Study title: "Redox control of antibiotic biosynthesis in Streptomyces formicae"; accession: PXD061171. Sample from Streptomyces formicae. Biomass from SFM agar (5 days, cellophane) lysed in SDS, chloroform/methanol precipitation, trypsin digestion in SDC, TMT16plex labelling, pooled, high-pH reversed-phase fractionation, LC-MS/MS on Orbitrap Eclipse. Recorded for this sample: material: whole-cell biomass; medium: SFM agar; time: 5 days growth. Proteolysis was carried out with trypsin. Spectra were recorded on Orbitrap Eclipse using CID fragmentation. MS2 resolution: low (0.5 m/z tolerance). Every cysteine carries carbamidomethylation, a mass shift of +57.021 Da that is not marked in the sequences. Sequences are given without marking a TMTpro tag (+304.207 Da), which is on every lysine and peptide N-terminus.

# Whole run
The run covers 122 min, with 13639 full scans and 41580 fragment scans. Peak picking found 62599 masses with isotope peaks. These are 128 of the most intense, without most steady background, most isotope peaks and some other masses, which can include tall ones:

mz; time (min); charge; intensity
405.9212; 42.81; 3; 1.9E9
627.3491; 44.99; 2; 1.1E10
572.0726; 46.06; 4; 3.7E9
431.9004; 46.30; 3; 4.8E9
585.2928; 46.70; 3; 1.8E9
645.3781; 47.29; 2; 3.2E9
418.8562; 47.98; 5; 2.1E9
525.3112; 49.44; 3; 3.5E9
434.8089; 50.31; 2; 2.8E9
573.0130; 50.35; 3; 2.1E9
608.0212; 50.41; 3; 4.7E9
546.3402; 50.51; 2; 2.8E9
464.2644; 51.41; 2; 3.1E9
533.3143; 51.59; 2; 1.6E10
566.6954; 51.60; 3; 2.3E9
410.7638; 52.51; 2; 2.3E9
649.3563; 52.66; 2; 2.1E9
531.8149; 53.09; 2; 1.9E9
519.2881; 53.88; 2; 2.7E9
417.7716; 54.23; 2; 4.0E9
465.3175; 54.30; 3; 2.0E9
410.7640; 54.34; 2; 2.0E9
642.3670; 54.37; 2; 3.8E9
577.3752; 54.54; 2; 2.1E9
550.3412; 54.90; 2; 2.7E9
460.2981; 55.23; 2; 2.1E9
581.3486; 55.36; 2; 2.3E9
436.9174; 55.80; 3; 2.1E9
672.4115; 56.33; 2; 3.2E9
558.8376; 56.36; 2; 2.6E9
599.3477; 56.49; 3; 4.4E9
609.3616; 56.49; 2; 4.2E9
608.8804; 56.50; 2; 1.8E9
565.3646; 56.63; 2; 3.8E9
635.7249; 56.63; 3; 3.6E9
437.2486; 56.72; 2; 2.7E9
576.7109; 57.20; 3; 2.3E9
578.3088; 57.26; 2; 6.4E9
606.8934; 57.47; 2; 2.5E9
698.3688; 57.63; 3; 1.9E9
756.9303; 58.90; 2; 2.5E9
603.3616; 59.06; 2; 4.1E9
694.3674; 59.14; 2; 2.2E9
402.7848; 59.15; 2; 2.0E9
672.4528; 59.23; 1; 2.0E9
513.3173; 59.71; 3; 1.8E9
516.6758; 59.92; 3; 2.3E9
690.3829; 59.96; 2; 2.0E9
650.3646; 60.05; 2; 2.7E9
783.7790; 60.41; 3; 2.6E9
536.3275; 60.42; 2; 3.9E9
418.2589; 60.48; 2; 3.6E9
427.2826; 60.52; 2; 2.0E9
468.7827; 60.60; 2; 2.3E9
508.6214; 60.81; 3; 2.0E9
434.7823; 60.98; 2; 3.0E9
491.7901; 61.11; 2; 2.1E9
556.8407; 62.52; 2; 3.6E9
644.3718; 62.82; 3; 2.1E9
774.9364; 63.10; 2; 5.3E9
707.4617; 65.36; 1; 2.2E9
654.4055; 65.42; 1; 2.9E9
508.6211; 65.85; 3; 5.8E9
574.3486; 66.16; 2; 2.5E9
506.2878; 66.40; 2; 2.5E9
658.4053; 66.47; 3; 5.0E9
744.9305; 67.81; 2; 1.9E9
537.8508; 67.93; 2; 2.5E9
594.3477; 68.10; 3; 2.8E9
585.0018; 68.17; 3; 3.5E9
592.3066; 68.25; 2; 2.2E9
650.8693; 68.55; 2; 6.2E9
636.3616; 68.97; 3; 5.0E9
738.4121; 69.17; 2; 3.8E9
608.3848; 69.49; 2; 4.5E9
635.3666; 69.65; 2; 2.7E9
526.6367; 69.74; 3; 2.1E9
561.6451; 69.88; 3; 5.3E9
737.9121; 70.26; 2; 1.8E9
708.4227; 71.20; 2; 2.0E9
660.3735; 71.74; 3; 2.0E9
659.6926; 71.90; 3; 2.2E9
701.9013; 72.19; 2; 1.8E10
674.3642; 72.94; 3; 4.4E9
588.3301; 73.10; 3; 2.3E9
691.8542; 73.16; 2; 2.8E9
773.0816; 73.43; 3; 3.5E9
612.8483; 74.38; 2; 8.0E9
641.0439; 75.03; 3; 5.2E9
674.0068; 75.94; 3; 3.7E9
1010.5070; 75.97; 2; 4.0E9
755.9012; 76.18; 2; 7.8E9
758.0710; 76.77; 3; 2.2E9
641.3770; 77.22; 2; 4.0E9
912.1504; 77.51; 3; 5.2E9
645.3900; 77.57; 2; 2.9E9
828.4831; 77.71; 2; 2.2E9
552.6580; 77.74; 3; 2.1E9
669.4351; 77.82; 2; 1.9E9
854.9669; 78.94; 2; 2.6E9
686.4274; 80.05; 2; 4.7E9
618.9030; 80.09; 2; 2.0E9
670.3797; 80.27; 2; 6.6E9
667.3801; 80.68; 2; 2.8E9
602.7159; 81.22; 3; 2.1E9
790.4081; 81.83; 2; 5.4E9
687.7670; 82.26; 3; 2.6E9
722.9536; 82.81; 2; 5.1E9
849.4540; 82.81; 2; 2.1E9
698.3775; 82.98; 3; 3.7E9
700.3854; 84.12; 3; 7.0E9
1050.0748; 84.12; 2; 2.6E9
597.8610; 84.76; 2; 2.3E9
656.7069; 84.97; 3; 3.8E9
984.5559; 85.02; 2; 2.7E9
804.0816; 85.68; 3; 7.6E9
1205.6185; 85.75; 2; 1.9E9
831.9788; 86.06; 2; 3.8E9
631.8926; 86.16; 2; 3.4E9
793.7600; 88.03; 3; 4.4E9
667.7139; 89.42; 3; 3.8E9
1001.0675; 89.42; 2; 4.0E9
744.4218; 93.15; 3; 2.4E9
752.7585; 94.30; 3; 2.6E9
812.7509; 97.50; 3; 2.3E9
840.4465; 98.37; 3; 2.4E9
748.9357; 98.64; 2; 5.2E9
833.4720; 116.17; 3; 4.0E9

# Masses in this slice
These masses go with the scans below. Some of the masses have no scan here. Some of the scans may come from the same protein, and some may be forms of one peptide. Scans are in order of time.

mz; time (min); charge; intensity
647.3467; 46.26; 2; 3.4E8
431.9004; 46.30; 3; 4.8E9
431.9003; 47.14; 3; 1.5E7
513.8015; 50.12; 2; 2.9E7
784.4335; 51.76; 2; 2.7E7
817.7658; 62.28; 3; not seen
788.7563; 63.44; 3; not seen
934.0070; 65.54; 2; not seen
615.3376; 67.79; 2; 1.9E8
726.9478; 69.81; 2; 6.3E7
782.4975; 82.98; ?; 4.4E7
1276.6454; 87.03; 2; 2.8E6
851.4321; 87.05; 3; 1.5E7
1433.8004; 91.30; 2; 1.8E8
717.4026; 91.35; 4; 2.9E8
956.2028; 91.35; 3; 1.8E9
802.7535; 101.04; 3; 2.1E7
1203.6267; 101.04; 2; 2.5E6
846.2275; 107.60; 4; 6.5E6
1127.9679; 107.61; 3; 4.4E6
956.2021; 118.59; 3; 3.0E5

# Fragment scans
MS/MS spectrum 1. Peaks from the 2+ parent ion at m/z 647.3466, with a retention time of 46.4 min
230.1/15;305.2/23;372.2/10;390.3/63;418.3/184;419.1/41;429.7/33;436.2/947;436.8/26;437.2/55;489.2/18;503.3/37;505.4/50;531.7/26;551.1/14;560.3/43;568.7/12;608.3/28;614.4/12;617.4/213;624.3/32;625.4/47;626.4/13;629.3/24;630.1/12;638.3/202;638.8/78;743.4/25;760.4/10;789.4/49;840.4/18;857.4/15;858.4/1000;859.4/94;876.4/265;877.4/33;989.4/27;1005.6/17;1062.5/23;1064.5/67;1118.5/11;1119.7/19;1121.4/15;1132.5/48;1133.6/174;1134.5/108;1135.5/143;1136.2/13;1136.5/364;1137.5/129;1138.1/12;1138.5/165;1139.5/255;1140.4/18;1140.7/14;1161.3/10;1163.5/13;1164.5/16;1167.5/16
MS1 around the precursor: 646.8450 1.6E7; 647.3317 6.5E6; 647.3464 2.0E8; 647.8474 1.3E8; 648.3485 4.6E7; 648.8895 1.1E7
ID: ISHTDFGGR - confident
Peak labels: 390.3 -> a(1); 418.3 -> b(1); 436.2 -> y(4); 503.3 -> b(6) 2+; 505.4 -> b(2); 560.3 -> b(8) 2+; 624.3 -> b(3)-H2O; 625.4 -> b(3)-NH3; 626.4 -> b(3)-NH3 M+1; 638.3 -> precursor-H2O 2+; 743.4 -> b(4); 789.4 -> y(7); 858.4 -> b(5); 876.4 -> y(8); 877.4 -> y(8) M+1; 1005.6 -> b(6); 1062.5 -> b(7)

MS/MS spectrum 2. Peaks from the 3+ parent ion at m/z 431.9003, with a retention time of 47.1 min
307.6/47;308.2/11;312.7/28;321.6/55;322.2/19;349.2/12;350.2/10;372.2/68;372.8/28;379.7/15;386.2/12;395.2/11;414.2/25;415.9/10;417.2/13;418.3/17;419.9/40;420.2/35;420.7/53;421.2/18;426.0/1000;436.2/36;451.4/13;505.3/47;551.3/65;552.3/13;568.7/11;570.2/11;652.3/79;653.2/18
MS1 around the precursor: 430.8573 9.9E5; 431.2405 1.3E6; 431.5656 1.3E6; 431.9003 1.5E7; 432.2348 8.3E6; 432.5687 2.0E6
ID: ISHTDFGGR - confident
Peak labels: 372.2 -> b(4) 2+; 420.7 -> b(5)-H2O 2+; 426.0 -> precursor-H2O 3+; 436.2 -> y(4); 505.3 -> b(2); 551.3 -> y(5); 552.3 -> y(5) M+1; 652.3 -> y(6); 653.2 -> y(6) M+1

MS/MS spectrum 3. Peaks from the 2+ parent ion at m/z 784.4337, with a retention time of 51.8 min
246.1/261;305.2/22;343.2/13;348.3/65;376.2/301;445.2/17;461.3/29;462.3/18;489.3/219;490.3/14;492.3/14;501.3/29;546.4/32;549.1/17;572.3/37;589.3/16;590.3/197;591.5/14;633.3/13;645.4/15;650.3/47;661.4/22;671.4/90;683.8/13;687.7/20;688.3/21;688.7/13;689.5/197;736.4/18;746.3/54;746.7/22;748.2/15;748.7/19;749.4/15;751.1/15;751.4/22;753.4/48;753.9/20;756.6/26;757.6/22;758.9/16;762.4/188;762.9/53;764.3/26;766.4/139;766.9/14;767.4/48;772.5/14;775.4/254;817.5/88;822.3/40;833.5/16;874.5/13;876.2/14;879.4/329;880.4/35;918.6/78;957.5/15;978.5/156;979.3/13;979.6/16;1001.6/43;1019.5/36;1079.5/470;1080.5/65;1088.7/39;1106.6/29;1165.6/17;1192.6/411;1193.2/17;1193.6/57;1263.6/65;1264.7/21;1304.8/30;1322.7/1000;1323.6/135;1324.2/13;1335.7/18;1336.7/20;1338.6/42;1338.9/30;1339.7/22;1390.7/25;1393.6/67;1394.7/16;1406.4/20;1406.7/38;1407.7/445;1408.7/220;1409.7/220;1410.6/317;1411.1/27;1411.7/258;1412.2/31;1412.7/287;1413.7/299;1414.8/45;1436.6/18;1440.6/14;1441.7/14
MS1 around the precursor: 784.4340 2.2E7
ID: AITVGATTSTDAR - confident
Peak labels: 246.1 -> y(2); 348.3 -> a(1); 376.2 -> b(1); 461.3 -> a(2); 489.3 -> b(2); 490.3 -> b(2) M+1; 572.3 -> b(3)-H2O; 590.3 -> b(3); 591.5 -> b(3) M+1; 650.3 -> y(6); 661.4 -> a(4); 671.4 -> b(4)-H2O; 689.5 -> b(4); 746.3 -> b(5); 751.4 -> y(7); 775.4 -> precursor-H2O 2+; 817.5 -> b(6); 822.3 -> y(8); 879.4 -> y(9); 880.4 -> y(9) M+1; 918.6 -> b(7); 978.5 -> y(10); 1001.6 -> b(8)-H2O; 1019.5 -> b(8); 1079.5 -> y(11); 1080.5 -> y(11) M+1; 1088.7 -> b(9)-H2O; 1106.6 -> b(9); 1192.6 -> y(12); 1304.8 -> b(11)-H2O; 1322.7 -> b(11); 1323.6 -> b(11) M+1; 1393.6 -> b(12); 1394.7 -> b(12) M+1

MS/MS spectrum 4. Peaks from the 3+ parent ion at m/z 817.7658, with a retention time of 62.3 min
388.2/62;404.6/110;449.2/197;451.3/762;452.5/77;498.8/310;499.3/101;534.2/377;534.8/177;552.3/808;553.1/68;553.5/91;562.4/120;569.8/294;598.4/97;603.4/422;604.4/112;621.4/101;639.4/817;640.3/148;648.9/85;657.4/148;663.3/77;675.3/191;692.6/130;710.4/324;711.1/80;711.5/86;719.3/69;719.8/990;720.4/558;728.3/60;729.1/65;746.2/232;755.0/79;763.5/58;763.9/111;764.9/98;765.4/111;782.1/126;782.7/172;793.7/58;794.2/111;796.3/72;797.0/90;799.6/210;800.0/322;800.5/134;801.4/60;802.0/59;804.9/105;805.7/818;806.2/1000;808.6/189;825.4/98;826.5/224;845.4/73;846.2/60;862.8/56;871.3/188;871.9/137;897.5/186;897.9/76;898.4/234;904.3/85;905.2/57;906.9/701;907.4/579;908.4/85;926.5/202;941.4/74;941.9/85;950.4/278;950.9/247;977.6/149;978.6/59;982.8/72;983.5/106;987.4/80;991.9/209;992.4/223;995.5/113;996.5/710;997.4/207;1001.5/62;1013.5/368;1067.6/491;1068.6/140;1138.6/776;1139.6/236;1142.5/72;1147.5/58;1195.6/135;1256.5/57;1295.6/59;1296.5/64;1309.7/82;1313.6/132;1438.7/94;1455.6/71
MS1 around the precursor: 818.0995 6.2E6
ID: SGITYAVAAGNESTDASTK - confident
Peak labels: 449.2 -> b(2); 451.3 -> y(1); 452.5 -> y(1) M+1; 498.8 -> b(7) 2+; 552.3 -> y(2); 553.1 -> y(2) M+1; 562.4 -> b(3); 569.8 -> b(9) 2+; 598.4 -> b(10) 2+; 621.4 -> y(3)-H2O; 639.4 -> y(3); 640.3 -> y(3) M+1; 657.4 -> y(10) 2+; 663.3 -> b(4); 710.4 -> y(4); 711.1 -> b(12)-H2O 2+; 719.8 -> b(12) 2+; 728.3 -> y(12) 2+; 763.9 -> b(13) 2+; 825.4 -> y(5); 826.5 -> b(5); 871.3 -> b(15) 2+; 897.5 -> b(6); 897.9 -> b(16)-H2O 2+; 906.9 -> b(16) 2+; 926.5 -> y(6); 941.4 -> b(17)-H2O 2+; 950.4 -> b(17) 2+; 995.5 -> y(7)-H2O; 996.5 -> b(7); 997.4 -> b(7) M+1; 1013.5 -> y(7); 1067.6 -> b(8); 1068.6 -> b(8) M+1; 1138.6 -> b(9); 1139.6 -> b(9) M+1; 1142.5 -> y(8); 1195.6 -> b(10); 1256.5 -> y(9); 1309.7 -> b(11); 1313.6 -> y(10); 1438.7 -> b(12); 1455.6 -> y(12)

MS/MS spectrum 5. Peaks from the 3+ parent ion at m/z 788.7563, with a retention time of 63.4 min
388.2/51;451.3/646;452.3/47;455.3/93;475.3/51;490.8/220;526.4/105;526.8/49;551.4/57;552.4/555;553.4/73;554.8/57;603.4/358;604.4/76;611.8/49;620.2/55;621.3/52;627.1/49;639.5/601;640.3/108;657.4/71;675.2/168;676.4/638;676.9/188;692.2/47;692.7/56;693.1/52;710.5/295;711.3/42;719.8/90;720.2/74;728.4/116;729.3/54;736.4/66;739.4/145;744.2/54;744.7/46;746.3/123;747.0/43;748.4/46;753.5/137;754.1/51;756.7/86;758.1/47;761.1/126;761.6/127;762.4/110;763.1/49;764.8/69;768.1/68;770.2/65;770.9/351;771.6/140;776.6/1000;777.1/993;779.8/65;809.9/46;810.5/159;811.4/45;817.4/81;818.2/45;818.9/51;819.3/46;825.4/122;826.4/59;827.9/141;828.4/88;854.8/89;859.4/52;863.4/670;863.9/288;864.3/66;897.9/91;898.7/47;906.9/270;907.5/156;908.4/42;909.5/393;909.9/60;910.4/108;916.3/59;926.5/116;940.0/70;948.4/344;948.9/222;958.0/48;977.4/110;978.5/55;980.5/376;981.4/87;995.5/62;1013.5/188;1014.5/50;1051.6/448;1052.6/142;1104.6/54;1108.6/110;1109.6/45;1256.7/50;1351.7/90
Relative to scan 4, the neutral mass is about 87.03 Da lighter. Recurring here: that scan's y(3), y(4), y(5), y(6), y(7), y(9), y(10) 2+ and y(12) 2+. Moved by the same mass: scan 4's b(3) to 475.3 (b(2) here), b(5) to 739.4 (b(4) here), b(6) to 810.5 (b(5) here), b(7) to 909.5 (b(6) here), b(8) to 980.5 (b(7) here).
ID: GITYAVAAGNESTDASTK - confident
Peak labels: 451.3 -> y(1); 452.3 -> y(1) M+1; 475.3 -> b(2); 490.8 -> b(7) 2+; 552.4 -> y(2); 553.4 -> y(2) M+1; 554.8 -> b(9) 2+; 611.8 -> b(10) 2+; 639.5 -> y(3); 640.3 -> y(3) M+1; 657.4 -> y(10) 2+; 676.4 -> b(11) 2+; 710.5 -> y(4); 728.4 -> y(12) 2+; 739.4 -> b(4); 761.6 -> b(13)-H2O 2+; 770.9 -> b(13) 2+; 810.5 -> b(5); 811.4 -> b(5) M+1; 825.4 -> y(5); 826.4 -> y(5) M+1; 827.9 -> b(14) 2+; 863.4 -> b(15) 2+; 897.9 -> b(16)-H2O 2+; 906.9 -> b(16) 2+; 909.5 -> b(6); 926.5 -> y(6); 948.4 -> b(17)-H2O 2+; 980.5 -> b(7); 981.4 -> b(7) M+1; 995.5 -> y(7)-H2O; 1013.5 -> y(7); 1014.5 -> y(7) M+1; 1051.6 -> b(8); 1052.6 -> b(8) M+1; 1108.6 -> b(9); 1109.6 -> b(9) M+1; 1256.7 -> y(9); 1351.7 -> b(11)

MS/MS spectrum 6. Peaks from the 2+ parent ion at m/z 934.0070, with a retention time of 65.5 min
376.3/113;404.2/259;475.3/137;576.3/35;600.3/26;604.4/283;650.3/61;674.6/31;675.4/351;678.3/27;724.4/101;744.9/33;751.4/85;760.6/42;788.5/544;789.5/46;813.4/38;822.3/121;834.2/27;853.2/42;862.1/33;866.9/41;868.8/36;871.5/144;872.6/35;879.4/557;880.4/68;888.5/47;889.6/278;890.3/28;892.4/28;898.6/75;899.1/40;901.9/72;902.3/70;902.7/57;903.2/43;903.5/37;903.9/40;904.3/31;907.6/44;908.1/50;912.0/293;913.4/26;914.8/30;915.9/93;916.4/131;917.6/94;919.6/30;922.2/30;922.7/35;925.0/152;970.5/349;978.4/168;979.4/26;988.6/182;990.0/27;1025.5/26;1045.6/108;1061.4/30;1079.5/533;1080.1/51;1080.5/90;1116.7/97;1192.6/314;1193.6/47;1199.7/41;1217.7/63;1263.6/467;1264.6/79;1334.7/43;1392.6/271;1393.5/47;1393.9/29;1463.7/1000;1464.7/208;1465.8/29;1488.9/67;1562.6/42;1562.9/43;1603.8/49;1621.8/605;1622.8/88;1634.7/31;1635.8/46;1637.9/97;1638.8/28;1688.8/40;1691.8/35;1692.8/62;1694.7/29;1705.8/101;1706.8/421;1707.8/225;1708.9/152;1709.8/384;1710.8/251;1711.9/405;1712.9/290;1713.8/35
Relative to scan 3, this peptide measures about 299.15 Da heavier. The peaks in common include that scan's y(6), y(7), y(8), y(9), y(10), y(11) and y(12). Moved by the same mass: that scan's b(1) to 675.4 (b(4) here), b(2) to 788.5 (b(5) here), b(3) to 889.6 (b(6) here), b(4) to 988.6 (b(7) here), b(5) to 1045.6 (b(8) here).
ID: VAEAITVGATTSTDAR - confident
Peak labels: 376.3 -> a(1); 404.2 -> b(1); 475.3 -> b(2); 576.3 -> a(3); 604.4 -> b(3); 650.3 -> y(6); 675.4 -> b(4); 751.4 -> y(7); 788.5 -> b(5); 789.5 -> b(5) M+1; 822.3 -> y(8); 871.5 -> b(6)-H2O; 872.6 -> b(6)-H2O M+1; 879.4 -> y(9); 880.4 -> y(9) M+1; 889.6 -> b(6); 925.0 -> precursor-H2O 2+; 970.5 -> b(7)-H2O; 978.4 -> y(10); 979.4 -> y(10) M+1; 988.6 -> b(7); 1045.6 -> b(8); 1061.4 -> y(11)-H2O; 1079.5 -> y(11); 1116.7 -> b(9); 1192.6 -> y(12); 1193.6 -> y(12) M+1; 1199.7 -> b(10)-H2O; 1217.7 -> b(10); 1263.6 -> y(13); 1264.6 -> y(13) M+1; 1392.6 -> y(14); 1393.5 -> y(14) M+1; 1463.7 -> y(15); 1464.7 -> y(15) M+1; 1488.9 -> b(13)-H2O; 1603.8 -> b(14)-H2O; 1621.8 -> b(14); 1622.8 -> b(14) M+1; 1692.8 -> b(15)

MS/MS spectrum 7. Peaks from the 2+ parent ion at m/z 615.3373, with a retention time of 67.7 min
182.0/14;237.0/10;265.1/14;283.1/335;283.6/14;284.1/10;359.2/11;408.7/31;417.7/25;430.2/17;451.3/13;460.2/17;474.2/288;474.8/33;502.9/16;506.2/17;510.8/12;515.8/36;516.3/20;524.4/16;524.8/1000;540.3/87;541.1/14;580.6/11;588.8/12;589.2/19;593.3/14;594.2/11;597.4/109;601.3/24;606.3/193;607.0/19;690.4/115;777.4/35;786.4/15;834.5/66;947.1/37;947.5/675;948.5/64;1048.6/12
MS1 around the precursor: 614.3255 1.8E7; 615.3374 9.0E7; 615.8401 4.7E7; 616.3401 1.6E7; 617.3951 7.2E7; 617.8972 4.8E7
ID: NSIASGITY - confident
Peak labels: 182.0 -> y(1); 283.1 -> y(2); 540.3 -> y(5); 541.1 -> y(5) M+1; 601.3 -> b(3)-H2O; 606.3 -> precursor-H2O 2+; 690.4 -> b(4); 777.4 -> b(5); 834.5 -> b(6); 947.5 -> b(7); 948.5 -> b(7) M+1; 1048.6 -> b(8)

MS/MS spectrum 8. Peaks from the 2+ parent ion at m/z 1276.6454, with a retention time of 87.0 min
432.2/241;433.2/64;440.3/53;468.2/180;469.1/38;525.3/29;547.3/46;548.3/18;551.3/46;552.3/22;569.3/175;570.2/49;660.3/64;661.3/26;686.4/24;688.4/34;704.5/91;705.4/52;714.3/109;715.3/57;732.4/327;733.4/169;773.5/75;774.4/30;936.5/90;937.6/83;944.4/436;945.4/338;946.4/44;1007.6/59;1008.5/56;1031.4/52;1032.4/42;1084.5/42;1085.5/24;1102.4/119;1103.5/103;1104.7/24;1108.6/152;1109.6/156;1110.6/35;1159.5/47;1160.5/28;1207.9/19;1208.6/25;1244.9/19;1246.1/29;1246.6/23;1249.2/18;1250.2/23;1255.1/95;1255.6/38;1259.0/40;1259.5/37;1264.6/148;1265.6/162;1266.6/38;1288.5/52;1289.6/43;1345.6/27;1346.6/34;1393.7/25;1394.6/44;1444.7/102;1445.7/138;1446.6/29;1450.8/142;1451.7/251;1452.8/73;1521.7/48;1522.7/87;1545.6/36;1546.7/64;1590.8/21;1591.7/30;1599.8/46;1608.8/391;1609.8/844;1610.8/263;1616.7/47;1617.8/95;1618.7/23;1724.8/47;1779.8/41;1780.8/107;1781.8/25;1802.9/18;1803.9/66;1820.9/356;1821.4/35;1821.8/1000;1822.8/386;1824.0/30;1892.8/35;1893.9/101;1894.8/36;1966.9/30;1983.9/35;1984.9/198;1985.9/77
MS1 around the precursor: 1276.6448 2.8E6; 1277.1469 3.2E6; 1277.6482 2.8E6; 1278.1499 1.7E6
ID: YTYPDSAGEGVTAYIIDTGVR - confident
Peak labels: 432.2 -> y(4); 433.2 -> y(4) M+1; 440.3 -> a(1); 468.2 -> b(1); 469.1 -> b(1) M+1; 547.3 -> y(5); 548.3 -> y(5) M+1; 551.3 -> b(2)-H2O; 552.3 -> b(2)-H2O M+1; 569.3 -> b(2); 570.2 -> b(2) M+1; 660.3 -> y(6); 661.3 -> y(6) M+1; 704.5 -> a(3); 714.3 -> b(3)-H2O; 732.4 -> b(3); 733.4 -> b(3) M+1; 773.5 -> y(7); 774.4 -> y(7) M+1; 936.5 -> y(8); 944.4 -> b(5); 1007.6 -> y(9); 1031.4 -> b(6); 1032.4 -> b(6) M+1; 1084.5 -> b(7)-H2O; 1102.4 -> b(7); 1103.5 -> b(7) M+1; 1108.6 -> y(10); 1159.5 -> b(8); 1160.5 -> b(8) M+1; 1246.6 -> y(12)-H2O; 1264.6 -> y(12); 1288.5 -> b(9); 1289.6 -> b(9) M+1; 1345.6 -> b(10); 1393.7 -> y(13); 1444.7 -> b(11); 1450.8 -> y(14); 1521.7 -> y(15); 1545.6 -> b(12); 1590.8 -> y(16)-H2O; 1591.7 -> y(16)-NH3; 1608.8 -> y(16); 1616.7 -> b(13); 1779.8 -> b(14); 1802.9 -> y(18)-H2O; 1803.9 -> y(18)-NH3; 1820.9 -> y(18); 1892.8 -> b(15); 1966.9 -> y(19)-NH3; 1983.9 -> y(19)

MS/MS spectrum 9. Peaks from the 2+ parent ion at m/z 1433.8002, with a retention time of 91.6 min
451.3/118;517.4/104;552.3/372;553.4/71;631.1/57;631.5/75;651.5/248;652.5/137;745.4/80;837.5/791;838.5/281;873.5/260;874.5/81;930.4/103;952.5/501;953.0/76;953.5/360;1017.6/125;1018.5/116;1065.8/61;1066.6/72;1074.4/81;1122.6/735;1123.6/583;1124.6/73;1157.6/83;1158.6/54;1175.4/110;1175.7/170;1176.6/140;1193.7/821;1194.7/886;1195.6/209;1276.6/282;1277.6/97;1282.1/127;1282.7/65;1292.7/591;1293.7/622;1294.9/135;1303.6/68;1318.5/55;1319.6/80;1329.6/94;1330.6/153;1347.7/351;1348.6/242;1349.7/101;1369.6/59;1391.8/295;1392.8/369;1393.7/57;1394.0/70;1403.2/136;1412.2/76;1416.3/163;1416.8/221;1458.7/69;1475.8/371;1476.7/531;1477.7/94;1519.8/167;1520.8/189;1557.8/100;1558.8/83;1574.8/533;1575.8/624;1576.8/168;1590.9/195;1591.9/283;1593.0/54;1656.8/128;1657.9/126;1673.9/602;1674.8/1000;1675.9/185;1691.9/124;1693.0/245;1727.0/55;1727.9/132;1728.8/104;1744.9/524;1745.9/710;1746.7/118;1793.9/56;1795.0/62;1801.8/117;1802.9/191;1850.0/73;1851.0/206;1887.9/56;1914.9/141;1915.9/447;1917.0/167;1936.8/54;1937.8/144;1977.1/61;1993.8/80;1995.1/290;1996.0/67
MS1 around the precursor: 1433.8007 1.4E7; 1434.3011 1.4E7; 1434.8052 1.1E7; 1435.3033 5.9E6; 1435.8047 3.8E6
ID: VLNNQGSGTTAQVVAGIDWVTK - confident
Peak labels: 451.3 -> y(1); 517.4 -> b(2); 552.3 -> y(2); 553.4 -> y(2) M+1; 631.5 -> b(3); 651.5 -> y(3); 652.5 -> y(3) M+1; 745.4 -> b(4); 837.5 -> y(4); 838.5 -> y(4) M+1; 873.5 -> b(5); 874.5 -> b(5) M+1; 930.4 -> b(6); 952.5 -> y(5); 1017.6 -> b(7); 1074.4 -> b(8); 1122.6 -> y(7); 1123.6 -> y(7) M+1; 1157.6 -> b(9)-H2O; 1193.7 -> y(8); 1276.6 -> b(10); 1277.6 -> b(10) M+1; 1292.7 -> y(9); 1319.6 -> a(11); 1329.6 -> b(11)-H2O; 1330.6 -> b(11)-NH3; 1347.7 -> b(11); 1348.6 -> b(11) M+1; 1391.8 -> y(10); 1458.7 -> b(12)-NH3; 1475.8 -> b(12); 1519.8 -> y(11); 1520.8 -> y(11) M+1; 1557.8 -> b(13)-NH3; 1558.8 -> b(13)-NH3 M+1; 1574.8 -> b(13); 1575.8 -> b(13) M+1; 1590.9 -> y(12); 1656.8 -> b(14)-NH3; 1657.9 -> b(14)-NH3 M+1; 1673.9 -> b(14); 1691.9 -> y(13); 1727.0 -> b(15)-H2O; 1727.9 -> b(15)-NH3; 1728.8 -> b(15)-NH3 M+1; 1744.9 -> b(15); 1850.0 -> y(15); 1914.9 -> b(17); 1977.1 -> y(17)-NH3

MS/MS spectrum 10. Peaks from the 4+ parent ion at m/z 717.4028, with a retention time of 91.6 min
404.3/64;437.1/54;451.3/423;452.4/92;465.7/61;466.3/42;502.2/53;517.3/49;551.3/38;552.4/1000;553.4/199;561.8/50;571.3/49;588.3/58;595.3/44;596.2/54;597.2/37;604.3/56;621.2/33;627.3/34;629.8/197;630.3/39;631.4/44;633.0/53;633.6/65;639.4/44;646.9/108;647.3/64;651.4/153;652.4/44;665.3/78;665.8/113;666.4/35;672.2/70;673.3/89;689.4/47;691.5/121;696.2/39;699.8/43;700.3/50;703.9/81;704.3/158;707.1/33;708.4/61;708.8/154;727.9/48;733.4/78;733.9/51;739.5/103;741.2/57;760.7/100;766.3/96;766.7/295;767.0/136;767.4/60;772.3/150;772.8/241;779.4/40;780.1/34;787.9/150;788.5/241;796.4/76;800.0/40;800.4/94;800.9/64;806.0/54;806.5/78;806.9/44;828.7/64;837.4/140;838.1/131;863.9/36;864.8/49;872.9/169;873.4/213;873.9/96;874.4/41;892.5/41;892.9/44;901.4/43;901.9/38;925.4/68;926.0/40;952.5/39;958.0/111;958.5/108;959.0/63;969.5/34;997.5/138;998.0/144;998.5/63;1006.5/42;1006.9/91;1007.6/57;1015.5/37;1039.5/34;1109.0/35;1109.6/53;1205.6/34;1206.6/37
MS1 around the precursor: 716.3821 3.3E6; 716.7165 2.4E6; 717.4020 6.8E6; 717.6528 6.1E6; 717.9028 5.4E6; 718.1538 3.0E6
Same neutral mass as scan 9, at another charge and at about the same time. Shared peaks include that scan's b(2), b(3), y(1), y(2), y(3) and y(5).
ID: VLNNQGSGTTAQVVAGIDWVTK - confident
Peak labels: 404.3 -> b(1); 451.3 -> y(1); 452.4 -> y(1) M+1; 517.3 -> b(2); 552.4 -> y(2); 553.4 -> y(2) M+1; 631.4 -> b(3); 646.9 -> y(9) 2+; 651.4 -> y(3); 652.4 -> y(3) M+1; 760.7 -> y(11) 2+; 787.9 -> b(13) 2+; 837.4 -> y(4) or b(14) 2+; 872.9 -> b(15) 2+; 952.5 -> y(5); 958.0 -> b(17) 2+; 998.0 -> y(17) 2+

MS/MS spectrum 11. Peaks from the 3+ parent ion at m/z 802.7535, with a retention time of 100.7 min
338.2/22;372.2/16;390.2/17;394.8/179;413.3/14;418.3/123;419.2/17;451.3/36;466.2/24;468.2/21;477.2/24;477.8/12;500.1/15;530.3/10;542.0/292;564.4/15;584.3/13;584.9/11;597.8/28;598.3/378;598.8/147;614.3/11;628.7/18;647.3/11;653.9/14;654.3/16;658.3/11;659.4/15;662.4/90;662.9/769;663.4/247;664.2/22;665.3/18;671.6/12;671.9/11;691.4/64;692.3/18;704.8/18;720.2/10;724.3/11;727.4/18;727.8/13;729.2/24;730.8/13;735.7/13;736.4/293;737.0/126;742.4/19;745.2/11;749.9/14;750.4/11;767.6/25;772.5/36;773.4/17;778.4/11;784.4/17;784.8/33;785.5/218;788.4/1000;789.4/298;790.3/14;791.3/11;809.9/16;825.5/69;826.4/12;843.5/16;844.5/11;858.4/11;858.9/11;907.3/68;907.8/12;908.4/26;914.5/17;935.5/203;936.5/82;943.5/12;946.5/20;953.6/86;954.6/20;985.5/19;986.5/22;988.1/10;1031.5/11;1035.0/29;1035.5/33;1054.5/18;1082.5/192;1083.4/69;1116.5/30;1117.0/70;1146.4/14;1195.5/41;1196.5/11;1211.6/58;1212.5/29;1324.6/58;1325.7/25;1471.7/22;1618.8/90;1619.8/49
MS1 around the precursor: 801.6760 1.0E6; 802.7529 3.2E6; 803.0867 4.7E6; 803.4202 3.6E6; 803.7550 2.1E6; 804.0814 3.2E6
ID: LPFYQEIEFFPPQQYR - confident
Peak labels: 338.2 -> y(2); 394.8 -> y(6) 2+; 418.3 -> b(1); 419.2 -> b(1) M+1; 466.2 -> y(3); 468.2 -> y(7) 2+; 477.2 -> b(5) 2+; 542.0 -> y(8) 2+; 598.3 -> b(7) 2+; 662.4 -> b(3); 662.9 -> y(10) 2+ or b(8) 2+; 691.4 -> y(5); 692.3 -> y(5) M+1; 736.4 -> b(9) 2+; 788.4 -> y(6); 789.4 -> y(6) M+1; 825.5 -> b(4); 826.4 -> b(4) M+1; 935.5 -> y(7); 946.5 -> y(14) 2+; 953.6 -> b(5); 954.6 -> b(5) M+1; 1035.5 -> b(14) 2+; 1082.5 -> y(8) or b(6); 1116.5 -> b(15) 2+; 1195.5 -> b(7); 1196.5 -> b(7) M+1; 1211.6 -> y(9); 1212.5 -> y(9) M+1; 1471.7 -> b(9); 1618.8 -> b(10); 1619.8 -> b(10) M+1

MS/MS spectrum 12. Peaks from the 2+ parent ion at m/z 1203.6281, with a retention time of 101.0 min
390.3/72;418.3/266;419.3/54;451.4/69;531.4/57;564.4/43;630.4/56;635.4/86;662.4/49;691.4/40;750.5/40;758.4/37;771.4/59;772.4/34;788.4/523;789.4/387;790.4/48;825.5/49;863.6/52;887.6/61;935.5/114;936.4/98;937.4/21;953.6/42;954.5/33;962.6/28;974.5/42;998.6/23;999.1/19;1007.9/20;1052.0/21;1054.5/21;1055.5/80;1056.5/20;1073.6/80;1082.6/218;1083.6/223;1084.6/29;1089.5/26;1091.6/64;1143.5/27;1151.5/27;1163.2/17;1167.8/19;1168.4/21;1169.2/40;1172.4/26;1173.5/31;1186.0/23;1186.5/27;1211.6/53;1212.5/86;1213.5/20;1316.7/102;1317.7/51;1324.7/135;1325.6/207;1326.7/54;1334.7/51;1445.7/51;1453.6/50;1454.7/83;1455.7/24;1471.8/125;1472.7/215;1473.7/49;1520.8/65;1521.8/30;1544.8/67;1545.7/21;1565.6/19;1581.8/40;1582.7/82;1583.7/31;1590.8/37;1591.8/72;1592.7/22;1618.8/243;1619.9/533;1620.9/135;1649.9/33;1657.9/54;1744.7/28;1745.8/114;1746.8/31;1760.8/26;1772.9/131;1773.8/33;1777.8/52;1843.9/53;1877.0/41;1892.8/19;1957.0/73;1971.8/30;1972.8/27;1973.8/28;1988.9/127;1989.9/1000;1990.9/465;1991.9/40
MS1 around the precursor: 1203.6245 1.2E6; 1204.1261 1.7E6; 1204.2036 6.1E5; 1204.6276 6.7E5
Same neutral mass as scan 11, in a different charge state and at about the same time. Recurring here: that scan's b(3), b(4), b(5), b(9), b(10), y(5), y(6) and y(9).
ID: LPFYQEIEFFPPQQYR - confident
Peak labels: 390.3 -> a(1); 418.3 -> b(1); 419.3 -> b(1) M+1; 662.4 -> b(3); 691.4 -> y(5); 771.4 -> y(6)-NH3; 772.4 -> y(6)-NH3 M+1; 788.4 -> y(6); 825.5 -> b(4); 935.5 -> y(7) or b(5)-H2O; 953.6 -> b(5); 1082.6 -> y(8) or b(6); 1211.6 -> y(9); 1324.7 -> y(10) or b(8); 1454.7 -> b(9)-NH3; 1455.7 -> b(9)-NH3 M+1; 1471.8 -> b(9); 1581.8 -> y(12); 1618.8 -> b(10); 1971.8 -> y(15)-NH3; 1972.8 -> y(15)-NH3 M+1; 1988.9 -> y(15)

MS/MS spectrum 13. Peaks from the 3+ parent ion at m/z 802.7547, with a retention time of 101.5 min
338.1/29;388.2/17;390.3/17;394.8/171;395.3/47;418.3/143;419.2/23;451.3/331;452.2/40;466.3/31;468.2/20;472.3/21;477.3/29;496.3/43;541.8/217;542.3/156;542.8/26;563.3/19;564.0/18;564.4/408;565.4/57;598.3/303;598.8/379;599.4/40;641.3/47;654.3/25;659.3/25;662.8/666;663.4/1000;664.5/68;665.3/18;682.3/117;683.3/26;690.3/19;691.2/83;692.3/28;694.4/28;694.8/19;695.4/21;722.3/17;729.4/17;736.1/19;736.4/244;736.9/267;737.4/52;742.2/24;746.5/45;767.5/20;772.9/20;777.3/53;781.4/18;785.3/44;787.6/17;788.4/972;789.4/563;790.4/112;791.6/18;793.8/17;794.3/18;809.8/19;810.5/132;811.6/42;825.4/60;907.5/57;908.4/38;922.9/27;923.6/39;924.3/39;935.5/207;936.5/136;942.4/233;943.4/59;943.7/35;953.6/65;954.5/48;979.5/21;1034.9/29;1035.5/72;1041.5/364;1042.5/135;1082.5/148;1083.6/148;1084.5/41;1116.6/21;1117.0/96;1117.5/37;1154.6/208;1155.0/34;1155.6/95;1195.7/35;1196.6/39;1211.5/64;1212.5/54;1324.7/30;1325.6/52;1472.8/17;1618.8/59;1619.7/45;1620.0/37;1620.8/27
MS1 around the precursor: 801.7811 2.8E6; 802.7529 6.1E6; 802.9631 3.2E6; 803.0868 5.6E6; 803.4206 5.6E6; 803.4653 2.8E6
The same neutral mass as scan 12, in a different charge state and at about the same time. Recurring here: that scan's b(1), b(4), b(5), b(10), y(5), y(6) and y(9).
ID: LPFYQEIEFFPPQQYR - confident
Peak labels: 394.8 -> y(6) 2+; 418.3 -> b(1); 419.2 -> b(1) M+1; 466.3 -> y(3); 541.8 -> y(8) 2+; 598.3 -> b(7) 2+; 662.8 -> y(10) 2+ or b(8) 2+; 691.2 -> y(5); 692.3 -> y(5) M+1; 736.9 -> b(9) 2+; 788.4 -> y(6); 789.4 -> y(6) M+1; 825.4 -> b(4); 935.5 -> y(7); 953.6 -> b(5); 954.5 -> b(5) M+1; 1082.5 -> y(8) or b(6); 1117.0 -> b(15) 2+; 1195.7 -> b(7); 1211.5 -> y(9); 1212.5 -> y(9) M+1; 1618.8 -> b(10); 1619.7 -> b(10) M+1

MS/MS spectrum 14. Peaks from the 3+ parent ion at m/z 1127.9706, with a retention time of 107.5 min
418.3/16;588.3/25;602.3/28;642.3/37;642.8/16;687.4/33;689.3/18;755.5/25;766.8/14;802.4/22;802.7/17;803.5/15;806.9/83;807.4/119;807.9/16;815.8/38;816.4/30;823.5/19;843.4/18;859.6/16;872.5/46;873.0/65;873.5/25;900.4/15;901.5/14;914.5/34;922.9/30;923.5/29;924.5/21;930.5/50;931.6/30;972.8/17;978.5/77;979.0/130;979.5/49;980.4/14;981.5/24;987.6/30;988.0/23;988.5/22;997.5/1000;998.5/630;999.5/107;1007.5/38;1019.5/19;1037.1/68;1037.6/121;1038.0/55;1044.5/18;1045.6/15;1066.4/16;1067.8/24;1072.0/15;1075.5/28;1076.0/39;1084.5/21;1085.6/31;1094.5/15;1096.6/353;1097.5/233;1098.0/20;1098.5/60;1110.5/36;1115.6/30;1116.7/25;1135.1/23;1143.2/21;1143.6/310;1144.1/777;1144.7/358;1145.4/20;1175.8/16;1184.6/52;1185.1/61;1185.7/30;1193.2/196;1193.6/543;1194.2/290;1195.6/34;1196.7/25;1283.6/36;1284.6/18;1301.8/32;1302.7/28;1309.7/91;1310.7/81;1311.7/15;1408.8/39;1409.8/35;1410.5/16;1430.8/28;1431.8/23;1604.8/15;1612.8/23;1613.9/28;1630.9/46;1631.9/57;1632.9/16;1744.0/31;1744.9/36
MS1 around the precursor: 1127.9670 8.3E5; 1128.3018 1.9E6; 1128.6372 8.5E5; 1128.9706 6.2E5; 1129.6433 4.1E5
ID: LLASLGAGGASVETVLTEVNVVPGGVVQGEVR - confident
Peak labels: 588.3 -> y(5); 602.3 -> b(3); 687.4 -> y(6); 802.4 -> b(5); 872.5 -> b(16) 2+; 930.5 -> b(7); 931.6 -> b(7) M+1; 979.0 -> b(18)-H2O 2+ or b(18)-NH3 2+; 997.5 -> y(10); 998.5 -> y(10) M+1; 1037.6 -> b(19) 2+; 1096.6 -> y(11); 1097.5 -> y(11) M+1; 1115.6 -> b(10); 1116.7 -> b(10) M+1; 1144.1 -> b(21) 2+; 1193.6 -> b(22) 2+; 1195.6 -> y(12); 1196.7 -> y(12) M+1; 1301.8 -> b(12); 1302.7 -> b(12) M+1; 1309.7 -> y(13); 1310.7 -> y(13) M+1; 1408.8 -> y(14); 1409.8 -> y(14) M+1; 1430.8 -> b(13); 1431.8 -> b(13) M+1; 1612.8 -> b(15)-H2O; 1630.9 -> b(15); 1631.9 -> b(15) M+1; 1744.0 -> b(16); 1744.9 -> b(16) M+1

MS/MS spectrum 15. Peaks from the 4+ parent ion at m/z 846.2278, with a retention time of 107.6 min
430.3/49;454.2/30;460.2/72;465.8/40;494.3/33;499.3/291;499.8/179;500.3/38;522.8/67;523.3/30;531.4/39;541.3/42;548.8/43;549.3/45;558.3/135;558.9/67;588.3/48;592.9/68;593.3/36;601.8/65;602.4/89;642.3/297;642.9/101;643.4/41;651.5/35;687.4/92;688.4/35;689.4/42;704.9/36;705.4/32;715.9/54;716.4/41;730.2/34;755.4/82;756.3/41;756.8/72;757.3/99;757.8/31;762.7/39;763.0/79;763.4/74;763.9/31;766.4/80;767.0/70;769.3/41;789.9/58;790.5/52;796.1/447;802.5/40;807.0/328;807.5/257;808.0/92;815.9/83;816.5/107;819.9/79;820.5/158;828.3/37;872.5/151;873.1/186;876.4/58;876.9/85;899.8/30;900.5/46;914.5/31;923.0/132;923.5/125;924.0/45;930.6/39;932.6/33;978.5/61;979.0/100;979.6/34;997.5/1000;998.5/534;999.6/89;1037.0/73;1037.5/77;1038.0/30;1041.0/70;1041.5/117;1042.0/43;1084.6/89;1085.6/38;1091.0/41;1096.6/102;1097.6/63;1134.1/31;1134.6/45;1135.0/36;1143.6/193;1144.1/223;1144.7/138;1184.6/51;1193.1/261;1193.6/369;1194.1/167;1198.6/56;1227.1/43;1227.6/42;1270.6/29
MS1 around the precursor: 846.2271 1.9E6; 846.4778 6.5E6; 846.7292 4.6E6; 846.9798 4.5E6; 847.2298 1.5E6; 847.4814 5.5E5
The same neutral mass as scan 14, in a different charge state and at about the same time. Recurring here: scan 14's b(7), b(16) 2+, b(21) 2+, b(22) 2+, y(5), y(6), y(10) and y(11).
ID: LLASLGAGGASVETVLTEVNVVPGGVVQGEVR - confident
Peak labels: 460.2 -> y(4); 499.3 -> y(10) 2+; 531.4 -> b(2); 588.3 -> y(5); 602.4 -> b(3); 687.4 -> y(6); 688.4 -> y(6) M+1; 689.4 -> b(4); 802.5 -> b(5); 872.5 -> b(16) 2+; 876.9 -> y(17) 2+; 900.5 -> y(9); 923.0 -> b(17) 2+; 930.6 -> b(7); 997.5 -> y(10); 998.5 -> y(10) M+1; 1041.5 -> y(20) 2+; 1096.6 -> y(11); 1097.6 -> y(11) M+1; 1144.1 -> b(21) 2+; 1193.6 -> b(22) 2+

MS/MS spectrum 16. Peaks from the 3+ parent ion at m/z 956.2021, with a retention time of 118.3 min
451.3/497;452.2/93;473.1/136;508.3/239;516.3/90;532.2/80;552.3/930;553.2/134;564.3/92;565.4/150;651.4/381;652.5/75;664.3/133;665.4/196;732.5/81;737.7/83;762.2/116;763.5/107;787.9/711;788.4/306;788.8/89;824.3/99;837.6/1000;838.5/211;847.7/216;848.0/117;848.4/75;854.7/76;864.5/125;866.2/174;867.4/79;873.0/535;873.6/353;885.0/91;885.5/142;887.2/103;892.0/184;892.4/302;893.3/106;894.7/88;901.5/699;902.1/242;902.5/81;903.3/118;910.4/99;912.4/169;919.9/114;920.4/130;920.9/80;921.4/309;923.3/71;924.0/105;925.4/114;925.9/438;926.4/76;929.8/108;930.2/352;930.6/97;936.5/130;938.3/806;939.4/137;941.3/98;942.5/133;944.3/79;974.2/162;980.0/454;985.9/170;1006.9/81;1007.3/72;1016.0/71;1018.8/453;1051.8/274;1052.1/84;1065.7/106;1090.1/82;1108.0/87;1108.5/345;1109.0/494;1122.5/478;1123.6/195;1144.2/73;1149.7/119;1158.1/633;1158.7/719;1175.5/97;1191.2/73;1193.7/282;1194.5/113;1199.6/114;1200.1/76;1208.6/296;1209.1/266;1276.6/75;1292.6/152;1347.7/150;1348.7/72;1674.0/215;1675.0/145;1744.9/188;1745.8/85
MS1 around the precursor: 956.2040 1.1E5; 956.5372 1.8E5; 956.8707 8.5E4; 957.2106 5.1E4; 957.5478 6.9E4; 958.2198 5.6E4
The same neutral mass as scan 9, in a different charge state, but 27 min later. Shared peaks include that scan's b(14), b(15), y(1), y(2), y(3), y(7), y(8) and y(9).
ID: VLNNQGSGTTAQVVAGIDWVTK - confident
Peak labels: 451.3 -> y(1); 452.2 -> y(1) M+1; 552.3 -> y(2); 553.2 -> y(2) M+1; 651.4 -> y(3); 652.5 -> y(3) M+1; 665.4 -> b(11)-H2O 2+; 787.9 -> b(13) 2+; 837.6 -> y(4) or b(14) 2+; 873.0 -> b(15) 2+; 892.4 -> b(16)-H2O 2+; 901.5 -> b(16) 2+; 912.4 -> b(6)-H2O; 925.9 -> y(15) 2+; 930.2 -> b(6); 1016.0 -> b(18) 2+; 1065.7 -> y(6); 1109.0 -> b(19) 2+; 1122.5 -> y(7); 1123.6 -> y(7) M+1; 1158.1 -> b(20) 2+; 1175.5 -> b(9) or y(20) 2+; 1193.7 -> y(8); 1194.5 -> y(8) M+1; 1208.6 -> b(21) 2+; 1276.6 -> b(10); 1292.6 -> y(9); 1347.7 -> b(11); 1348.7 -> b(11) M+1; 1674.0 -> b(14); 1675.0 -> b(14) M+1; 1744.9 -> b(15); 1745.8 -> b(15) M+1

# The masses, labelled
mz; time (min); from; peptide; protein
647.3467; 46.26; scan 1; ISHTDFGGR; Alkaline serine exoprotease A (A0A291QFG7)
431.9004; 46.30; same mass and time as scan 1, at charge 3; ISHTDFGGR; Alkaline serine exoprotease A (A0A291QFG7)
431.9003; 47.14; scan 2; ISHTDFGGR; Alkaline serine exoprotease A (A0A291QFG7)
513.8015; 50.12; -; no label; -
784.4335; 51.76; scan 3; AITVGATTSTDAR; Alkaline serine exoprotease A (A0A291QFG7)
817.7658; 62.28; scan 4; SGITYAVAAGNESTDASTK; Alkaline serine exoprotease A (A0A291QFG7)
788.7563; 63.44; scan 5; GITYAVAAGNESTDASTK; Alkaline serine exoprotease A (A0A291QFG7)
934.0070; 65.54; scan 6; VAEAITVGATTSTDAR; Alkaline serine exoprotease A (A0A291QFG7)
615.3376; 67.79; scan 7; NSIASGITY; Alkaline serine exoprotease A (A0A291QFG7)
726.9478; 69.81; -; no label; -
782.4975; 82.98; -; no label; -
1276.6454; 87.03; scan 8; YTYPDSAGEGVTAYIIDTGVR; Alkaline serine exoprotease A (A0A291QFG7)
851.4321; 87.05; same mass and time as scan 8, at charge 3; YTYPDSAGEGVTAYIIDTGVR; Alkaline serine exoprotease A (A0A291QFG7)
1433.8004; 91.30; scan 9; VLNNQGSGTTAQVVAGIDWVTK; Alkaline serine exoprotease A (A0A291QFG7)
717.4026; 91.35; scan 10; VLNNQGSGTTAQVVAGIDWVTK; Alkaline serine exoprotease A (A0A291QFG7)
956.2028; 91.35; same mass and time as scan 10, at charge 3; VLNNQGSGTTAQVVAGIDWVTK; Alkaline serine exoprotease A (A0A291QFG7)
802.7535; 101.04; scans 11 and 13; LPFYQEIEFFPPQQYR; Putative sporulation-control protein (A0A291Q5K7)
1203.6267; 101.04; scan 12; LPFYQEIEFFPPQQYR; Putative sporulation-control protein (A0A291Q5K7)
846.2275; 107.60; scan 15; LLASLGAGGASVETVLTEVNVVPGGVVQGEVR; Putative sporulation-control protein (A0A291Q5K7)
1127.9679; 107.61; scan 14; LLASLGAGGASVETVLTEVNVVPGGVVQGEVR; Putative sporulation-control protein (A0A291Q5K7)
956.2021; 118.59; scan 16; VLNNQGSGTTAQVVAGIDWVTK; Alkaline serine exoprotease A (A0A291QFG7)

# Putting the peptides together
- Scans 1, 2, 3, 4, 5, 6, 7, 8, 9, 10 and 16: 8 peptides of Alkaline serine exoprotease A (KY5_5185, A0A291QFG7). These scans cover residues 149-178, 224-245, 271-293 and 298-313 of its 524 residues.
- Scans 11, 12, 13, 14 and 15: 2 peptides of Putative sporulation-control protein (KY5_1696, A0A291Q5K7). These scans cover residues 6-37 and 176-191 of its 260 residues.